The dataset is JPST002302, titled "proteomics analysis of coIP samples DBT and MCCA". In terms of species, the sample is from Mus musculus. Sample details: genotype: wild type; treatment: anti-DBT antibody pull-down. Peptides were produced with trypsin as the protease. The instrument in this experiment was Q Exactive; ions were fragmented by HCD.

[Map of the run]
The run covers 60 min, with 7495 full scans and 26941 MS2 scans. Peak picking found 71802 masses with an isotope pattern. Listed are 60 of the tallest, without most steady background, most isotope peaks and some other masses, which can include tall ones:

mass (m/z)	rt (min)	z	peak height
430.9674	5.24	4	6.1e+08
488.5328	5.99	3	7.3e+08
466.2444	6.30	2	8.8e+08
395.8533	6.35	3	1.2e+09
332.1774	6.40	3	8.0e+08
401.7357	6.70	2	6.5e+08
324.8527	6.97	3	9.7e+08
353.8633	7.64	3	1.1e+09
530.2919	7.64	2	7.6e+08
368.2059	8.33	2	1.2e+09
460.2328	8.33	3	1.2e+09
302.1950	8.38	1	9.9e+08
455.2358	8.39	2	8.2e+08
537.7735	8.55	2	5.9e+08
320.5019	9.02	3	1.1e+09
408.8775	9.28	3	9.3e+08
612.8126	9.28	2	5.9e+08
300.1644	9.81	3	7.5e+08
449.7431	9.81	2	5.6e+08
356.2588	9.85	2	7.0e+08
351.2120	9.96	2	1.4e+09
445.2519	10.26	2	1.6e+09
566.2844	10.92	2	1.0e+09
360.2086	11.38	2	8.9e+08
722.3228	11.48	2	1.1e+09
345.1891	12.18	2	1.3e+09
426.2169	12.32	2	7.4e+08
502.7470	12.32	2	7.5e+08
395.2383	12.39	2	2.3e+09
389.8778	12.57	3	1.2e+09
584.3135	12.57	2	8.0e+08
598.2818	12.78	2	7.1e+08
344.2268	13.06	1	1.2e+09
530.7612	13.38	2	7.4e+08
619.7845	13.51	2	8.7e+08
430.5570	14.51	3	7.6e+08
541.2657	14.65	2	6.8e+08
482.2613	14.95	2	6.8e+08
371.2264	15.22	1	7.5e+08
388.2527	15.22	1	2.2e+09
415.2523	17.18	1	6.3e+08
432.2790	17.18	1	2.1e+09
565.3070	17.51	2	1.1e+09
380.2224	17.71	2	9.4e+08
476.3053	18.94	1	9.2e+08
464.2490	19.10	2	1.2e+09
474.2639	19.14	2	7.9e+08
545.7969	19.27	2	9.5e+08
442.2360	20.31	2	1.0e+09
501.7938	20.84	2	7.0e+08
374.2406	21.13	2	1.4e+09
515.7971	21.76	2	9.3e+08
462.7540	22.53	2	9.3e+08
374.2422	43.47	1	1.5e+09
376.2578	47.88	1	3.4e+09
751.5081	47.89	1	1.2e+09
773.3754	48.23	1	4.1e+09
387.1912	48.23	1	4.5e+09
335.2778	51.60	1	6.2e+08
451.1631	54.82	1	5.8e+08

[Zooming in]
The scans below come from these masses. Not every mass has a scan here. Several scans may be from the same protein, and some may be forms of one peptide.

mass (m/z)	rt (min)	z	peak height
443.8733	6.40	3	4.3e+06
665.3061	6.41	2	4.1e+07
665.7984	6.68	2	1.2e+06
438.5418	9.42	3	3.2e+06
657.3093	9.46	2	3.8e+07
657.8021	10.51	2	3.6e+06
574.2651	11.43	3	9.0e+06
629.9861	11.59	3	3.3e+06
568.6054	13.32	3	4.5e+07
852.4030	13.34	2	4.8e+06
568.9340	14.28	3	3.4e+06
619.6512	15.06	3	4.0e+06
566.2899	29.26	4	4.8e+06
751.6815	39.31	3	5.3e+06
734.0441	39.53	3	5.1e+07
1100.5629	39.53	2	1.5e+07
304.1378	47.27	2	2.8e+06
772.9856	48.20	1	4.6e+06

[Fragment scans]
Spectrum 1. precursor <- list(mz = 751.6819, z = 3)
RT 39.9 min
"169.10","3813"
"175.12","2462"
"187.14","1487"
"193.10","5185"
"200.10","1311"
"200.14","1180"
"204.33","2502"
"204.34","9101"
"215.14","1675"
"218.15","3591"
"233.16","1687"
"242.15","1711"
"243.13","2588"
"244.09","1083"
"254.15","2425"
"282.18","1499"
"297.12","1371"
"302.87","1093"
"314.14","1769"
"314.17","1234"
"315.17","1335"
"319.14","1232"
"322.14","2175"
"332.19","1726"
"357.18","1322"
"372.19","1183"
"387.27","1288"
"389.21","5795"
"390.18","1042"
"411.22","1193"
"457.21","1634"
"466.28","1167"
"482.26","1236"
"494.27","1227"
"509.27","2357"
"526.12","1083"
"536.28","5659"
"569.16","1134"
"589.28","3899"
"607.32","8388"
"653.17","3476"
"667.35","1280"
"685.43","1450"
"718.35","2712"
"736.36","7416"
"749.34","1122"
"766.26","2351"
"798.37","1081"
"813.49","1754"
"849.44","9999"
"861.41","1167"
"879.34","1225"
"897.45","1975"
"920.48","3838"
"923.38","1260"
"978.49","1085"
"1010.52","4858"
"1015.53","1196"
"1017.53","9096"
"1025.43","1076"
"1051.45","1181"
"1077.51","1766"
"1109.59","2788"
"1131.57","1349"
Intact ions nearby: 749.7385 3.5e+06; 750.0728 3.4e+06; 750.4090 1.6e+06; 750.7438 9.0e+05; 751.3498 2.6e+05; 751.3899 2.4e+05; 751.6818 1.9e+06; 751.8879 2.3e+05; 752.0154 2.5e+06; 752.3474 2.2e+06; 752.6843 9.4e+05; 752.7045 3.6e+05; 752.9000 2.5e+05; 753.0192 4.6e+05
Sequence: GTLEDQIIQANPALEAFGNAK with an iron(III) ion in place of three protons (+52.911 Da); the site is not settled
Estimated probability: 0.90
Protein: Myosin-6 (Myh6, Q02566) (or a close relative)
Interpreted peaks:
- 218.15: y2
- 332.19: y3
- 389.21: y4
- 536.28: y5
- 607.32: y6
- 736.36: y7
- 849.44: y8
- 920.48: y9
- 1017.53: y10
- 509.27: y10²⁺
- 1131.57: y11
- 200.14: y2-H2O
- 315.17: y3-NH3
- 372.19: y4-NH3
- 718.35: y7-H2O
- 254.15: b3-H2O
- 169.10: PA internal
- 187.14: TL-CO internal
- 200.10: QA internal
- 215.14: TL internal
- 242.15: QI internal
- 243.13: LE internal
- 282.18: PAL internal
- 314.14: QAN internal
- 314.17: ALE internal
- 319.14: FGN internal
- 390.18: AFGN internal
- 411.22: PALE internal
- 482.26: PALEA internal

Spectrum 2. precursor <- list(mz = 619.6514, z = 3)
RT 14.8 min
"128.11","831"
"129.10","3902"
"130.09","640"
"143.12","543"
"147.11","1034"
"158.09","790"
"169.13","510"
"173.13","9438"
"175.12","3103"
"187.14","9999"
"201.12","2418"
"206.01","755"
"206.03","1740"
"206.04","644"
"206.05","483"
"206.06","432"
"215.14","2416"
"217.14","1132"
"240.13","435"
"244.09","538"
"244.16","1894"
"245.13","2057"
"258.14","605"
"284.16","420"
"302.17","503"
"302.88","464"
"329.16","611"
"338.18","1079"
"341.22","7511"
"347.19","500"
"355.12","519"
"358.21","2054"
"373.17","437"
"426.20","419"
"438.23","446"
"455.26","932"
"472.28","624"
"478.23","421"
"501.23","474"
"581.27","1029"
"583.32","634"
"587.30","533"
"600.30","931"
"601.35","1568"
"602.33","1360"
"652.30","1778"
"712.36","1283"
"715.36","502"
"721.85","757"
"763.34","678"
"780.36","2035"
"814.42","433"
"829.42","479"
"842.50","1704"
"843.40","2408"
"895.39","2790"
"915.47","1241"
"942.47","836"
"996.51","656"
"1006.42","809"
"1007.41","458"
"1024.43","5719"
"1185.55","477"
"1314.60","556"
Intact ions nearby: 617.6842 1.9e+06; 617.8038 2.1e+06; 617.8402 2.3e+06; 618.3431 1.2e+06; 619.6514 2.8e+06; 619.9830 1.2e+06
Sequence: TVTIKEDQVMQ[+0.9840]QNPPK
Estimated probability: 0.95
Protein: Myosin-6 (Myh6, Q02566)
Interpreted peaks:
- 147.11: y1
- 244.16: y2
- 341.22: y3
- 455.26: y4
- 583.32: y5
- 712.36: y6
- 843.40: y7
- 942.47: y8
- 1185.55: y10
- 1314.60: y11
- 721.85: y12²⁺
- 201.12: b2
- 302.17: b3
- 915.47: b8
- 129.10: y1-H2O
- 130.09: y1-NH3
- 438.23: y4-NH3
- 284.16: b3-H2O
- 173.13: a2
- 373.17: KED internal
- 501.23: KEDQ internal

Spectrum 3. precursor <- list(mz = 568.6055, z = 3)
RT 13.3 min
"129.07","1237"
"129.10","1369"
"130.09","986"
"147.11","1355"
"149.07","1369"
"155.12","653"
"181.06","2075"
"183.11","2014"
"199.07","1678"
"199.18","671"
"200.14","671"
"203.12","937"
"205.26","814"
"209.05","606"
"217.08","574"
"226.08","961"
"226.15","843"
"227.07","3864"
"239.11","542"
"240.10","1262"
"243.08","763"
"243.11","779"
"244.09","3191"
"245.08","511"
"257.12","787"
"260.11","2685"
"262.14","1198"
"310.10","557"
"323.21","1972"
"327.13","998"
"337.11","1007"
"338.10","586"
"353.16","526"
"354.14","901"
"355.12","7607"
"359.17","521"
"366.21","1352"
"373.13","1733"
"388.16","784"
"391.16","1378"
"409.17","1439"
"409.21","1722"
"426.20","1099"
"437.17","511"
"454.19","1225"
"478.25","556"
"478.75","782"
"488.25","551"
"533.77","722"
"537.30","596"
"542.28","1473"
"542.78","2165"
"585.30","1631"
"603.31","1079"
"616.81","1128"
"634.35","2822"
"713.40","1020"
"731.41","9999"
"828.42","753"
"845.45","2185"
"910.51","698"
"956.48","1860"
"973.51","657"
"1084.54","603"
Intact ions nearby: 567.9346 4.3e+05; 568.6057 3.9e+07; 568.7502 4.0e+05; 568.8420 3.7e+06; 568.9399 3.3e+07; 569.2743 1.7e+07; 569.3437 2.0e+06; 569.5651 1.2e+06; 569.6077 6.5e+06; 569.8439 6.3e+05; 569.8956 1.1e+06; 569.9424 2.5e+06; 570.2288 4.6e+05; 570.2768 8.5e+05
Sequence: EDQVMQQNPPKFDK
Estimated probability: 0.99
Protein: Myosin-6 (Myh6, Q02566) (or a close relative)
Interpreted peaks:
- 147.11: y1
- 262.14: y2
- 409.21: y3
- 537.30: y4
- 634.35: y5
- 731.41: y6
- 366.21: y6²⁺
- 845.45: y7
- 973.51: y8
- 616.81: y10²⁺
- 245.08: b2
- 373.13: b3
- 129.10: y1-H2O
- 130.09: y1-NH3
- 713.40: y6-H2O
- 828.42: y7-NH3
- 956.48: y8-NH3
- 478.25: y8-H2O²⁺
- 478.75: y8-NH3²⁺
- 1084.54: y9-NH3
- 542.28: y9-H2O²⁺
- 542.78: y9-NH3²⁺
- 227.07: b2-H2O
- 355.12: b3-H2O
- 454.19: b4-H2O
- 217.08: a2
- 226.15: PK internal
- 243.11: QN internal
- 244.09: DQ internal
- 257.12: QQ internal
- 260.11: MQ internal
- 323.21: PPK internal
- 359.17: QVM internal
- 388.16: MQQ internal
- 488.25: PKFD internal
- 585.30: PPKFD internal

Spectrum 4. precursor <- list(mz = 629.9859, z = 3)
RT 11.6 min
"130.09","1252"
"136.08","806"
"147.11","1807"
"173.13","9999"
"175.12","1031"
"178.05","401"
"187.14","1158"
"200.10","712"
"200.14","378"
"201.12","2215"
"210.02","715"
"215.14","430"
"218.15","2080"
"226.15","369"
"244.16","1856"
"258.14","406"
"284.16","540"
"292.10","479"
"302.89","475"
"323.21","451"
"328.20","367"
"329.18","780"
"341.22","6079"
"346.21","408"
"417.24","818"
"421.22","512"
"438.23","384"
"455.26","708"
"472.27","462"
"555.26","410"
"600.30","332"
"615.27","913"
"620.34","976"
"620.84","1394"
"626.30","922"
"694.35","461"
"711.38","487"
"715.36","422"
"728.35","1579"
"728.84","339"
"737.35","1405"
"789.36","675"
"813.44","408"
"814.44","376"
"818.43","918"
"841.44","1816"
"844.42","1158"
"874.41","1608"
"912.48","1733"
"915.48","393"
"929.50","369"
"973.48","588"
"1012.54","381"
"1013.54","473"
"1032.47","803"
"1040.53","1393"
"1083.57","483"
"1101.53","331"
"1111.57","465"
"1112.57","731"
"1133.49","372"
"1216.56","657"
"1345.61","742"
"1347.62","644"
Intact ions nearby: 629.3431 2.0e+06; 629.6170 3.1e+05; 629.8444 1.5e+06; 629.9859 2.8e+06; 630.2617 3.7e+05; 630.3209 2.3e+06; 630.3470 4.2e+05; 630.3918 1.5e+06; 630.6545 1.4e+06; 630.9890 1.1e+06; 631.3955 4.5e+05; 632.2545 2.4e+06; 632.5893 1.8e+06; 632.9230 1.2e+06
Compared with scan 2, this peptide measures about 31.00 Da heavier. The peaks in common include that scan's b2, b8, y1, y2, y3 and y4. Shifted by that mass, divided by the ion's charge: that scan's y7 to 874.41, y8 to 973.48, y10 to 1216.56, y11 to 1345.61, y12²⁺ to 737.35.
Sequence: TVTIKEDQVM[+31.9898]QQNPPK
Estimated probability: 0.90
Protein: Myosin-6 (Myh6, Q02566)
Interpreted peaks:
- 147.11: y1
- 244.16: y2
- 341.22: y3
- 455.26: y4
- 711.38: y6
- 874.41: y7
- 973.48: y8
- 1101.53: y9
- 1216.56: y10
- 1345.61: y11
- 737.35: y12²⁺
- 844.42: y14²⁺
- 201.12: b2
- 915.48: b8
- 130.09: y1-NH3
- 226.15: y2-H2O
- 323.21: y3-H2O
- 438.23: y4-NH3
- 694.35: y6-NH3
- 728.35: y12-H2O²⁺
- 728.84: y12-NH3²⁺
- 284.16: b3-H2O
- 173.13: a2
- 187.14: TI-CO internal
- 215.14: TI internal
- 258.14: KE internal
- 292.10: M[+31.9898]Q internal
- 472.27: TIKE internal

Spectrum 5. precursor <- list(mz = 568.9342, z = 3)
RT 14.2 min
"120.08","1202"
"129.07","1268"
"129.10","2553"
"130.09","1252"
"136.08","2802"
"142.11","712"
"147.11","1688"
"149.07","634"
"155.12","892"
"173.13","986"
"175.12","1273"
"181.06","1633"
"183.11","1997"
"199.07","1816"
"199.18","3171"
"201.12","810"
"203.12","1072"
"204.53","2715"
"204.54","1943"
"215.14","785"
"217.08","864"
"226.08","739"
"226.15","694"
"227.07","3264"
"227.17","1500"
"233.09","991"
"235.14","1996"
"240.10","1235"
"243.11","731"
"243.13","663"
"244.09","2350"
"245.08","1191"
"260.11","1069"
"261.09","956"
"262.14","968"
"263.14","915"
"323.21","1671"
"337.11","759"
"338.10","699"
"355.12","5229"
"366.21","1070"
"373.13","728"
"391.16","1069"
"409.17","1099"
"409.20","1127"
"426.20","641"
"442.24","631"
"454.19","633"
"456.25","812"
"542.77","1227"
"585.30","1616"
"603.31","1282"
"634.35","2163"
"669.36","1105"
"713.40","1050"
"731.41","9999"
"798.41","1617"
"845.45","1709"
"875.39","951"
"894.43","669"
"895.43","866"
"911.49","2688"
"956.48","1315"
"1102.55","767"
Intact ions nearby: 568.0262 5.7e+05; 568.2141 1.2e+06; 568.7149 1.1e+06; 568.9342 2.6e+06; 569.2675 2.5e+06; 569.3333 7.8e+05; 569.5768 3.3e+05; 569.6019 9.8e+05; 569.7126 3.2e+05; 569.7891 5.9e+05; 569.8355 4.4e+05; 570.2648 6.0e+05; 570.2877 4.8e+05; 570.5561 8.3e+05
Compared with scan 3, this peptide measures about 0.99 Da heavier. Recurring here: scan 3's b3, y1, y2, y3, y5, y6, y6²⁺ and y7.
Sequence: EDQVMQ[+0.9840]QNPPKFDK
Estimated probability: 0.70
Not ruled out: EDQVMQQ[+0.9840]NPPKFDK (0.25)
The doubt is over which residue is modified.
Protein: Myosin-6 (Myh6, Q02566) (or a close relative)
Interpreted peaks (top candidate):
- 147.11: y1
- 262.14: y2
- 409.20: y3
- 634.35: y5
- 731.41: y6
- 366.21: y6²⁺
- 845.45: y7
- 1102.55: y9
- 245.08: b2
- 373.13: b3
- 129.10: y1-H2O
- 130.09: y1-NH3
- 713.40: y6-H2O
- 956.48: y8-NH3
- 542.77: y9-H2O²⁺
- 227.07: b2-H2O
- 355.12: b3-H2O
- 454.19: b4-H2O
- 217.08: a2
- 323.21: PPK internal
- 585.30: PPKFD internal
- 120.08: immonium F

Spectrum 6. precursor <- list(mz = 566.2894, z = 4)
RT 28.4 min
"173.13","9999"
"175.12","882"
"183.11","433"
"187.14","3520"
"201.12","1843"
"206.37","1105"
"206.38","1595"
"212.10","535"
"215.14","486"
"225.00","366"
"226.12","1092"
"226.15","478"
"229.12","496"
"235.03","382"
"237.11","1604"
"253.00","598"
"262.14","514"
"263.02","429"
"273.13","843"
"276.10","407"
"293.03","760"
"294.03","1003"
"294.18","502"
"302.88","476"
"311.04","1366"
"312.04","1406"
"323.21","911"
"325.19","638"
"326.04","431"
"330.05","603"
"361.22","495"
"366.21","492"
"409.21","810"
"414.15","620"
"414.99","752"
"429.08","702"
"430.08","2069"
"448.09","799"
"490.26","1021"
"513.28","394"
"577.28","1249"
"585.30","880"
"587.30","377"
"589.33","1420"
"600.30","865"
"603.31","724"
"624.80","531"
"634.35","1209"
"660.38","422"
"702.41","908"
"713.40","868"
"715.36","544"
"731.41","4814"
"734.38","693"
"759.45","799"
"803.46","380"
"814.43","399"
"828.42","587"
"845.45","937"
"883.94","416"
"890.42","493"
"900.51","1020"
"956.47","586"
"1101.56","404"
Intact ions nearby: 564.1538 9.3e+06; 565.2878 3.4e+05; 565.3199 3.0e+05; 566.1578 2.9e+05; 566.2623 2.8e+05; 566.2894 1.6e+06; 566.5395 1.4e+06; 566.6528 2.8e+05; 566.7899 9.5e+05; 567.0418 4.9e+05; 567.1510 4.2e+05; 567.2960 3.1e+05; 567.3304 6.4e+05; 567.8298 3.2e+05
Compared with scan 3, this peptide measures about 558.33 Da heavier. The peaks in common include scan 3's y2, y3, y5, y6, y6²⁺ and y7.
Sequence: TVTIKEDQVM[+15.9949]QQNPPKFDK
Estimated probability: 0.90
Protein: Myosin-6 (Myh6, Q02566)
Interpreted peaks:
- 262.14: y2
- 409.21: y3
- 634.35: y5
- 731.41: y6
- 366.21: y6²⁺
- 845.45: y7
- 1101.56: y9
- 624.80: y10²⁺
- 201.12: b2
- 713.40: y6-H2O
- 828.42: y7-NH3
- 956.47: y8-NH3
- 183.11: b2-H2O
- 173.13: a2
- 323.21: PPK internal
- 585.30: PPKFD internal

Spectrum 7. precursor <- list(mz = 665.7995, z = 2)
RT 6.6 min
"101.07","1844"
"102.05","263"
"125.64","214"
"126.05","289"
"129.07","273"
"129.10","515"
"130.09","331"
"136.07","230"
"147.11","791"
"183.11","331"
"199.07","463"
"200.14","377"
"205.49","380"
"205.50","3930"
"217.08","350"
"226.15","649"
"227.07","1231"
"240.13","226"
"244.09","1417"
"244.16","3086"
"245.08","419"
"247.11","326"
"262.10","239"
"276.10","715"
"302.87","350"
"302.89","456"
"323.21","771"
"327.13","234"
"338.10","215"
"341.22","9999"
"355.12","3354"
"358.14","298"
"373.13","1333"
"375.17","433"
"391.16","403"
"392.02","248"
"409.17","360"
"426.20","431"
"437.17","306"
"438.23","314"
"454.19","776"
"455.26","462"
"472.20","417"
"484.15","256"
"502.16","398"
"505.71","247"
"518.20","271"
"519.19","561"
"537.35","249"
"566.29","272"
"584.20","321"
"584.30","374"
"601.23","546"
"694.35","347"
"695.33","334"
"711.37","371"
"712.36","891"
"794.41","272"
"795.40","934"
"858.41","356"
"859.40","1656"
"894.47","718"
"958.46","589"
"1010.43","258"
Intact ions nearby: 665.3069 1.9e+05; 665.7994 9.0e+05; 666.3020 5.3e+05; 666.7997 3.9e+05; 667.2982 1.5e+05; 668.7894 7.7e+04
Compared with scan 2, the neutral mass is about 526.35 Da lighter. Recurring here: scan 2's y1, y2, y3, y4 and y6.
Sequence: EDQVM[+15.9949]QQ[+0.9840]NPPK
Estimated probability: 0.95
Protein: Myosin-6 (Myh6, Q02566) (or a close relative)
Interpreted peaks:
- 147.11: y1
- 244.16: y2
- 341.22: y3
- 455.26: y4
- 584.30: y5
- 712.36: y6
- 859.40: y7
- 958.46: y8
- 245.08: b2
- 373.13: b3
- 472.20: b4
- 129.10: y1-H2O
- 130.09: y1-NH3
- 226.15: y2-H2O
- 323.21: y3-H2O
- 438.23: y4-NH3
- 695.33: y6-NH3
- 795.40: y7-CH4SO
- 894.47: y8-CH4SO
- 227.07: b2-H2O
- 355.12: b3-H2O
- 454.19: b4-H2O
- 601.23: b5-H2O
- 102.05: a1
- 217.08: a2
- 244.09: DQ internal
- 247.11: VM[+15.9949] internal
- 276.10: M[+15.9949]Q internal
- 375.17: QVM[+15.9949] internal
- 519.19: M[+15.9949]QQ[+0.9840]N internal
- 101.07: immonium Q

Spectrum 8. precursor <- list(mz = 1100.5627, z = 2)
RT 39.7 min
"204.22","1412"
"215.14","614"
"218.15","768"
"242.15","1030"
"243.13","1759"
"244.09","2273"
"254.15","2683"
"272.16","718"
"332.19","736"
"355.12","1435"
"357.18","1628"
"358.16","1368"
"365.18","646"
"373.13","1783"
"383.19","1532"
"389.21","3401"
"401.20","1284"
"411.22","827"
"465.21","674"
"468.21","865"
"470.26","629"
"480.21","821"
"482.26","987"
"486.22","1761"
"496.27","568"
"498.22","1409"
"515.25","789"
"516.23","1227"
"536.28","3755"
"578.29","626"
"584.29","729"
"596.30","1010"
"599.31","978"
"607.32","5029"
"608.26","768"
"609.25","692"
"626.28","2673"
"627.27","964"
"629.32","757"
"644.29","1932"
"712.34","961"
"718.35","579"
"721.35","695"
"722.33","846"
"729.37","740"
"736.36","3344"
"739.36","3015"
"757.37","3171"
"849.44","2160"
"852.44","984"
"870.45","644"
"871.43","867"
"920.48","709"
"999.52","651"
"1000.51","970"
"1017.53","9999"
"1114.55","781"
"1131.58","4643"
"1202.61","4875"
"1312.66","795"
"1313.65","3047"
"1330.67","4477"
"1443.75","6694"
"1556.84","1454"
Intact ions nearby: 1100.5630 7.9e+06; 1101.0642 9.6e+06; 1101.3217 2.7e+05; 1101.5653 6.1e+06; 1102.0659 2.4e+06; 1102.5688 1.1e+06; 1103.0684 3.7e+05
Compared with scan 1, the neutral mass is about 52.91 Da lighter. The peaks in common include scan 1's y4, y5, y6, y7, y8, y9, y10 and y11.
Sequence: GTLEDQIIQANPALEAFGNAK
Estimated probability: 0.99
Protein: Myosin-6 (Myh6, Q02566) (or a close relative)
Interpreted peaks:
- 218.15: y2
- 332.19: y3
- 389.21: y4
- 536.28: y5
- 607.32: y6
- 736.36: y7
- 849.44: y8
- 920.48: y9
- 1017.53: y10
- 1131.58: y11
- 1202.61: y12
- 1330.67: y13
- 1443.75: y14
- 1556.84: y15
- 272.16: b3
- 401.20: b4
- 516.23: b5
- 644.29: b6
- 757.37: b7
- 870.45: b8
- 718.35: y7-H2O
- 999.52: y10-H2O
- 1000.51: y10-NH3
- 1114.55: y11-NH3
- 1312.66: y13-H2O
- 1313.65: y13-NH3
- 254.15: b3-H2O
- 383.19: b4-H2O
- 498.22: b5-H2O
- 626.28: b6-H2O
- 739.36: b7-H2O
- 852.44: b8-H2O
- 729.37: a7
- 215.14: TL internal
- 242.15: QI internal
- 243.13: LE internal
- 244.09: DQ internal
- 355.12: EDQ-H2O internal
- 357.18: DQI internal
- 358.16: LED internal
- 373.13: EDQ internal
- 411.22: PALE internal
- 470.26: DQII internal
- 482.26: PALEA internal
- 486.22: LEDQ internal
- 629.32: PALEAF internal

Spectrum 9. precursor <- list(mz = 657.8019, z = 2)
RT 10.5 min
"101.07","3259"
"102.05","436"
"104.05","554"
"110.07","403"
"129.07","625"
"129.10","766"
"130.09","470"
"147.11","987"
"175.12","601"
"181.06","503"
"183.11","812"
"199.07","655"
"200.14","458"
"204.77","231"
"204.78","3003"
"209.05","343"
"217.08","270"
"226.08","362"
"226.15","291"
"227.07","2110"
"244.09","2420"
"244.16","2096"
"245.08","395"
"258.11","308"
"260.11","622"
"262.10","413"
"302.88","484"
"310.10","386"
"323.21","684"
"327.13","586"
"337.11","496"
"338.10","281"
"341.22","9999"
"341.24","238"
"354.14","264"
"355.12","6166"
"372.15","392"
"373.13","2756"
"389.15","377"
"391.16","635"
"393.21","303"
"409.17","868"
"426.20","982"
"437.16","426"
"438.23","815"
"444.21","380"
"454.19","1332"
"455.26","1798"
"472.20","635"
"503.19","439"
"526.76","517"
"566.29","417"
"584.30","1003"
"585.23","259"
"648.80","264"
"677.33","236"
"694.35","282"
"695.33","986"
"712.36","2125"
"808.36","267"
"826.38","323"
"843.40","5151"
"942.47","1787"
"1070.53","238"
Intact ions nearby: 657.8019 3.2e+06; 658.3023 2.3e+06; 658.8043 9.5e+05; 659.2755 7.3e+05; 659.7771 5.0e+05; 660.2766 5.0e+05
Relative to scan 7, this peptide measures about 16.00 Da lighter. Recurring here: that scan's b3, b4, y1, y2, y3, y4, y5 and y6. Moved by the same mass: that scan's y7 to 843.40, y8 to 942.47.
Sequence: EDQVMQQ[+0.9840]NPPK
Estimated probability: 0.98
Protein: Myosin-6 (Myh6, Q02566) (or a close relative)
Interpreted peaks:
- 147.11: y1
- 244.16: y2
- 341.22: y3
- 455.26: y4
- 584.30: y5
- 712.36: y6
- 843.40: y7
- 942.47: y8
- 1070.53: y9
- 245.08: b2
- 373.13: b3
- 472.20: b4
- 129.10: y1-H2O
- 130.09: y1-NH3
- 226.15: y2-H2O
- 323.21: y3-H2O
- 438.23: y4-NH3
- 695.33: y6-NH3
- 826.38: y7-NH3
- 227.07: b2-H2O
- 355.12: b3-H2O
- 454.19: b4-H2O
- 585.23: b5-H2O
- 102.05: a1
- 217.08: a2
- 444.21: a4
- 648.80: parent-H2O²⁺
- 244.09: DQ internal
- 258.11: QQ[+0.9840] internal
- 260.11: MQ internal
- 372.15: QQ[+0.9840]N internal
- 389.15: MQQ[+0.9840] internal
- 503.19: MQQ[+0.9840]N internal
- 101.07: immonium Q
- 104.05: immonium M

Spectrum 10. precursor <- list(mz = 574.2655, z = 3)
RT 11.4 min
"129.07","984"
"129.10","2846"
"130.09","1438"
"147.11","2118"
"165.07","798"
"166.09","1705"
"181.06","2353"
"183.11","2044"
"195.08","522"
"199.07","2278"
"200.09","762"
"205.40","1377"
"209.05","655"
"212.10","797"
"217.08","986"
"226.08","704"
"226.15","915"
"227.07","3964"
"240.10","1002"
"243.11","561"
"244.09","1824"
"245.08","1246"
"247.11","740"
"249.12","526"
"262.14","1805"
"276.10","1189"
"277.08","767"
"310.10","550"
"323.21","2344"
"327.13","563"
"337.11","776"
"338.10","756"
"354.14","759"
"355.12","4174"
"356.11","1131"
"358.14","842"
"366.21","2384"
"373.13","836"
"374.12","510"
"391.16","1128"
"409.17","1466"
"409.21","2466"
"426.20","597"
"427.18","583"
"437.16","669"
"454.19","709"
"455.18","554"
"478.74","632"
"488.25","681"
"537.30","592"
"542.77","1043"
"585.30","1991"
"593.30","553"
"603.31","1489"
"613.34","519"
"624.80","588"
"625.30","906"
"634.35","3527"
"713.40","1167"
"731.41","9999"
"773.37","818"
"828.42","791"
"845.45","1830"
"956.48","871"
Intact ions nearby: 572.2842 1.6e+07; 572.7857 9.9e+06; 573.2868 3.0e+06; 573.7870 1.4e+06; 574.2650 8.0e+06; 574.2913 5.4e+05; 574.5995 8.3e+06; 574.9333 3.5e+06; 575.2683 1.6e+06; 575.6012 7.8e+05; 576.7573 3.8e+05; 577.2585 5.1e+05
Sequence: EDQVM[+15.9949]Q[+0.9840]QNPPKFDK
Estimated probability: 0.45
Not ruled out: EDQVM[+15.9949]QQ[+0.9840]NPPKFDK (0.30); EDQVM[+15.9949]QQNPPKFDK as its M+1 isotope (0.15); EDQ[+0.9840]VM[+15.9949]QQNPPKFDK (0.10)
Protein: Myosin-6 (Myh6, Q02566) (or a close relative)
Interpreted peaks (top candidate):
- 147.11: y1
- 262.14: y2
- 409.21: y3
- 537.30: y4
- 634.35: y5
- 731.41: y6
- 366.21: y6²⁺
- 845.45: y7
- 625.30: y10²⁺
- 245.08: b2
- 373.13: b3
- 129.10: y1-H2O
- 130.09: y1-NH3
- 713.40: y6-H2O
- 828.42: y7-NH3
- 956.48: y8-NH3
- 478.74: y8-NH3²⁺
- 542.77: y9-H2O²⁺
- 593.30: y10-CH4SO²⁺
- 227.07: b2-H2O
- 355.12: b3-H2O
- 356.11: b3-NH3
- 454.19: b4-H2O
- 455.18: b4-NH3
- 217.08: a2
- 212.10: NP internal
- 226.15: PK internal
- 243.11: QN internal
- 244.09: DQ internal
- 247.11: VM[+15.9949] internal
- 277.08: M[+15.9949]Q[+0.9840] internal
- 323.21: PPK internal
- 488.25: PKFD internal
- 585.30: PPKFD internal

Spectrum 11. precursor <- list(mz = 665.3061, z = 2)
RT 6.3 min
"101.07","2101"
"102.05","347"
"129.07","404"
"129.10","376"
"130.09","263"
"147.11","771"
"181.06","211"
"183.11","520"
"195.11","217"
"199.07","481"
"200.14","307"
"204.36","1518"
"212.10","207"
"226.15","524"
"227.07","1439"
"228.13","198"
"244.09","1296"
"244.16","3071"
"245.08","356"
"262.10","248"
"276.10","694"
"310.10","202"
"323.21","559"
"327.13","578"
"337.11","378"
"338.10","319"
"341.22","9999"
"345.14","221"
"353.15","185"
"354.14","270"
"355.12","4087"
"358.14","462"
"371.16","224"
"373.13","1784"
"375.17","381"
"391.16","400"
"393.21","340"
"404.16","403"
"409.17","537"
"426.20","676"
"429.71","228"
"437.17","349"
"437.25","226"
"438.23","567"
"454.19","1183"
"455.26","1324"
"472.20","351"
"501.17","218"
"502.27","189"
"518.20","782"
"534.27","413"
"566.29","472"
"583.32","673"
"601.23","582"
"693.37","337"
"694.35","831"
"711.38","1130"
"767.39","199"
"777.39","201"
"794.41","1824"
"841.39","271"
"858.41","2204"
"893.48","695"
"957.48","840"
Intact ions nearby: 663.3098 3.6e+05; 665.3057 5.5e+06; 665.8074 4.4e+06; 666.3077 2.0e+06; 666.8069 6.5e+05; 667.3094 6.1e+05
Relative to scan 7, this peptide measures about 0.99 Da lighter. The peaks in common include that scan's b2, b3, b4, y1, y2, y3 and y4. Moved by the same mass: scan 7's y5 to 583.32, y6 to 711.38, y7 to 858.41, y8 to 957.48.
Sequence: EDQVM[+15.9949]QQNPPK
Estimated probability: 0.99
Protein: Myosin-6 (Myh6, Q02566) (or a close relative)
Interpreted peaks:
- 147.11: y1
- 244.16: y2
- 341.22: y3
- 455.26: y4
- 583.32: y5
- 711.38: y6
- 858.41: y7
- 429.71: y7²⁺
- 957.48: y8
- 245.08: b2
- 373.13: b3
- 472.20: b4
- 129.10: y1-H2O
- 130.09: y1-NH3
- 226.15: y2-H2O
- 323.21: y3-H2O
- 437.25: y4-H2O
- 438.23: y4-NH3
- 566.29: y5-NH3
- 694.35: y6-NH3
- 794.41: y7-CH4SO
- 841.39: y7-NH3
- 893.48: y8-CH4SO
- 227.07: b2-H2O
- 355.12: b3-H2O
- 454.19: b4-H2O
- 601.23: b5-H2O
- 102.05: a1
- 345.14: a3
- 195.11: PP internal
- 200.14: QV-CO internal
- 212.10: NP internal
- 228.13: QV internal
- 244.09: DQ internal
- 276.10: M[+15.9949]Q internal
- 371.16: QQN internal
- 375.17: QVM[+15.9949] internal
- 404.16: M[+15.9949]QQ internal
- 518.20: M[+15.9949]QQN internal
- 101.07: immonium Q

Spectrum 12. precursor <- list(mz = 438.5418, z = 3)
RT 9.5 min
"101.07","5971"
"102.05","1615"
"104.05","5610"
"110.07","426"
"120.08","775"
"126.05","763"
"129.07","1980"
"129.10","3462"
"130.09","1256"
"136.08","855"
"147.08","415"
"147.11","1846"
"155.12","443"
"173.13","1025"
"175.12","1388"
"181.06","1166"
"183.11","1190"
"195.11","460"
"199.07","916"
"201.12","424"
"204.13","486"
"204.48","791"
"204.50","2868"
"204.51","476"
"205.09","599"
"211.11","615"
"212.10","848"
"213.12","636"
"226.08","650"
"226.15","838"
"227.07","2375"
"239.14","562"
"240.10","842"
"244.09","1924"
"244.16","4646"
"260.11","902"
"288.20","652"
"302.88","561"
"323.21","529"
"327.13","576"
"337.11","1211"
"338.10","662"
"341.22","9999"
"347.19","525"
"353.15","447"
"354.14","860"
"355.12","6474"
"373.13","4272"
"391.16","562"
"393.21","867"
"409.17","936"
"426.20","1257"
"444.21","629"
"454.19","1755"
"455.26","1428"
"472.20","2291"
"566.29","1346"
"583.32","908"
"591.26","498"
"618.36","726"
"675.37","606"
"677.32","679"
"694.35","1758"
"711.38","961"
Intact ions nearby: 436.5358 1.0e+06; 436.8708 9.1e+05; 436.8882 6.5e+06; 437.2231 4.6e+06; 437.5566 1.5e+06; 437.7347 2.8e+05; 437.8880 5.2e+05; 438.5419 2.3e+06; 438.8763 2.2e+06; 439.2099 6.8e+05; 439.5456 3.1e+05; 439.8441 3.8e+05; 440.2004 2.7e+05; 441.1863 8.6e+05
Relative to scan 9, this peptide measures about 0.99 Da lighter. The peaks in common include scan 9's b3, b4, y1, y2, y3 and y4. Moved by the same mass: that scan's y5 to 583.32, y6 to 711.38.
Sequence: EDQVMQQNPPK
Estimated probability: 0.99
Protein: Myosin-6 (Myh6, Q02566) (or a close relative)
Interpreted peaks:
- 147.11: y1
- 244.16: y2
- 341.22: y3
- 455.26: y4
- 583.32: y5
- 711.38: y6
- 373.13: b3
- 472.20: b4
- 129.10: y1-H2O
- 130.09: y1-NH3
- 226.15: y2-H2O
- 323.21: y3-H2O
- 566.29: y5-NH3
- 694.35: y6-NH3
- 227.07: b2-H2O
- 355.12: b3-H2O
- 454.19: b4-H2O
- 102.05: a1
- 444.21: a4
- 195.11: PP internal
- 212.10: NP internal
- 244.09: DQ internal
- 260.11: MQ internal
- 101.07: immonium Q
- 104.05: immonium M

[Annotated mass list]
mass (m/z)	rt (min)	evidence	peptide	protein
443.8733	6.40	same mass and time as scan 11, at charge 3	EDQVM[+15.9949]QQNPPK	Myh6 (or a close relative)
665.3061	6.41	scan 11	EDQVM[+15.9949]QQNPPK	Myh6 (or a close relative)
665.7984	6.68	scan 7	EDQVM[+15.9949]QQ[+0.9840]NPPK	Myh6 (or a close relative)
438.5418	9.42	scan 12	EDQVMQQNPPK	Myh6 (or a close relative)
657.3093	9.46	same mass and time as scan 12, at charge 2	EDQVMQQNPPK	Myh6 (or a close relative)
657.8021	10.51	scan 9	EDQVMQQ[+0.9840]NPPK	Myh6 (or a close relative)
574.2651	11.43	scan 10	EDQVM[+15.9949]Q[+0.9840]QNPPKFDK (modification uncertain)	Myh6 (or a close relative)
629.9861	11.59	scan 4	TVTIKEDQVM[+31.9898]QQNPPK	Myh6
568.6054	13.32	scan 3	EDQVMQQNPPKFDK	Myh6 (or a close relative)
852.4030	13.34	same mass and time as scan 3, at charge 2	EDQVMQQNPPKFDK	Myh6 (or a close relative)
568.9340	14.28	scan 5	EDQVMQ[+0.9840]QNPPKFDK (site uncertain)	Myh6 (or a close relative)
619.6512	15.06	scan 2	TVTIKEDQVMQ[+0.9840]QNPPK	Myh6
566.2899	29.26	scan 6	TVTIKEDQVM[+15.9949]QQNPPKFDK	Myh6
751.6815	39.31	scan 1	GTLEDQIIQANPALEAFGNAK and an iron(III) ion in place of three protons (+52.911 Da), position not fixed by the fragments	Myh6 (or a close relative)
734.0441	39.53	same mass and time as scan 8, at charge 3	GTLEDQIIQANPALEAFGNAK	Myh6 (or a close relative)
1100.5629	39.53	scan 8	GTLEDQIIQANPALEAFGNAK	Myh6 (or a close relative)
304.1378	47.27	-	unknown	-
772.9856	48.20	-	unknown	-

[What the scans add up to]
- Scans 1, 2, 3, 4, 5, 6, 7, 8, 9, 10, 11 and 12: 5 peptides of Myosin-6 (Myh6, Q02566). These scans cover residues 68-86 and 215-235 of its 1938 residues. 3 of the peptides could also come from a close relative.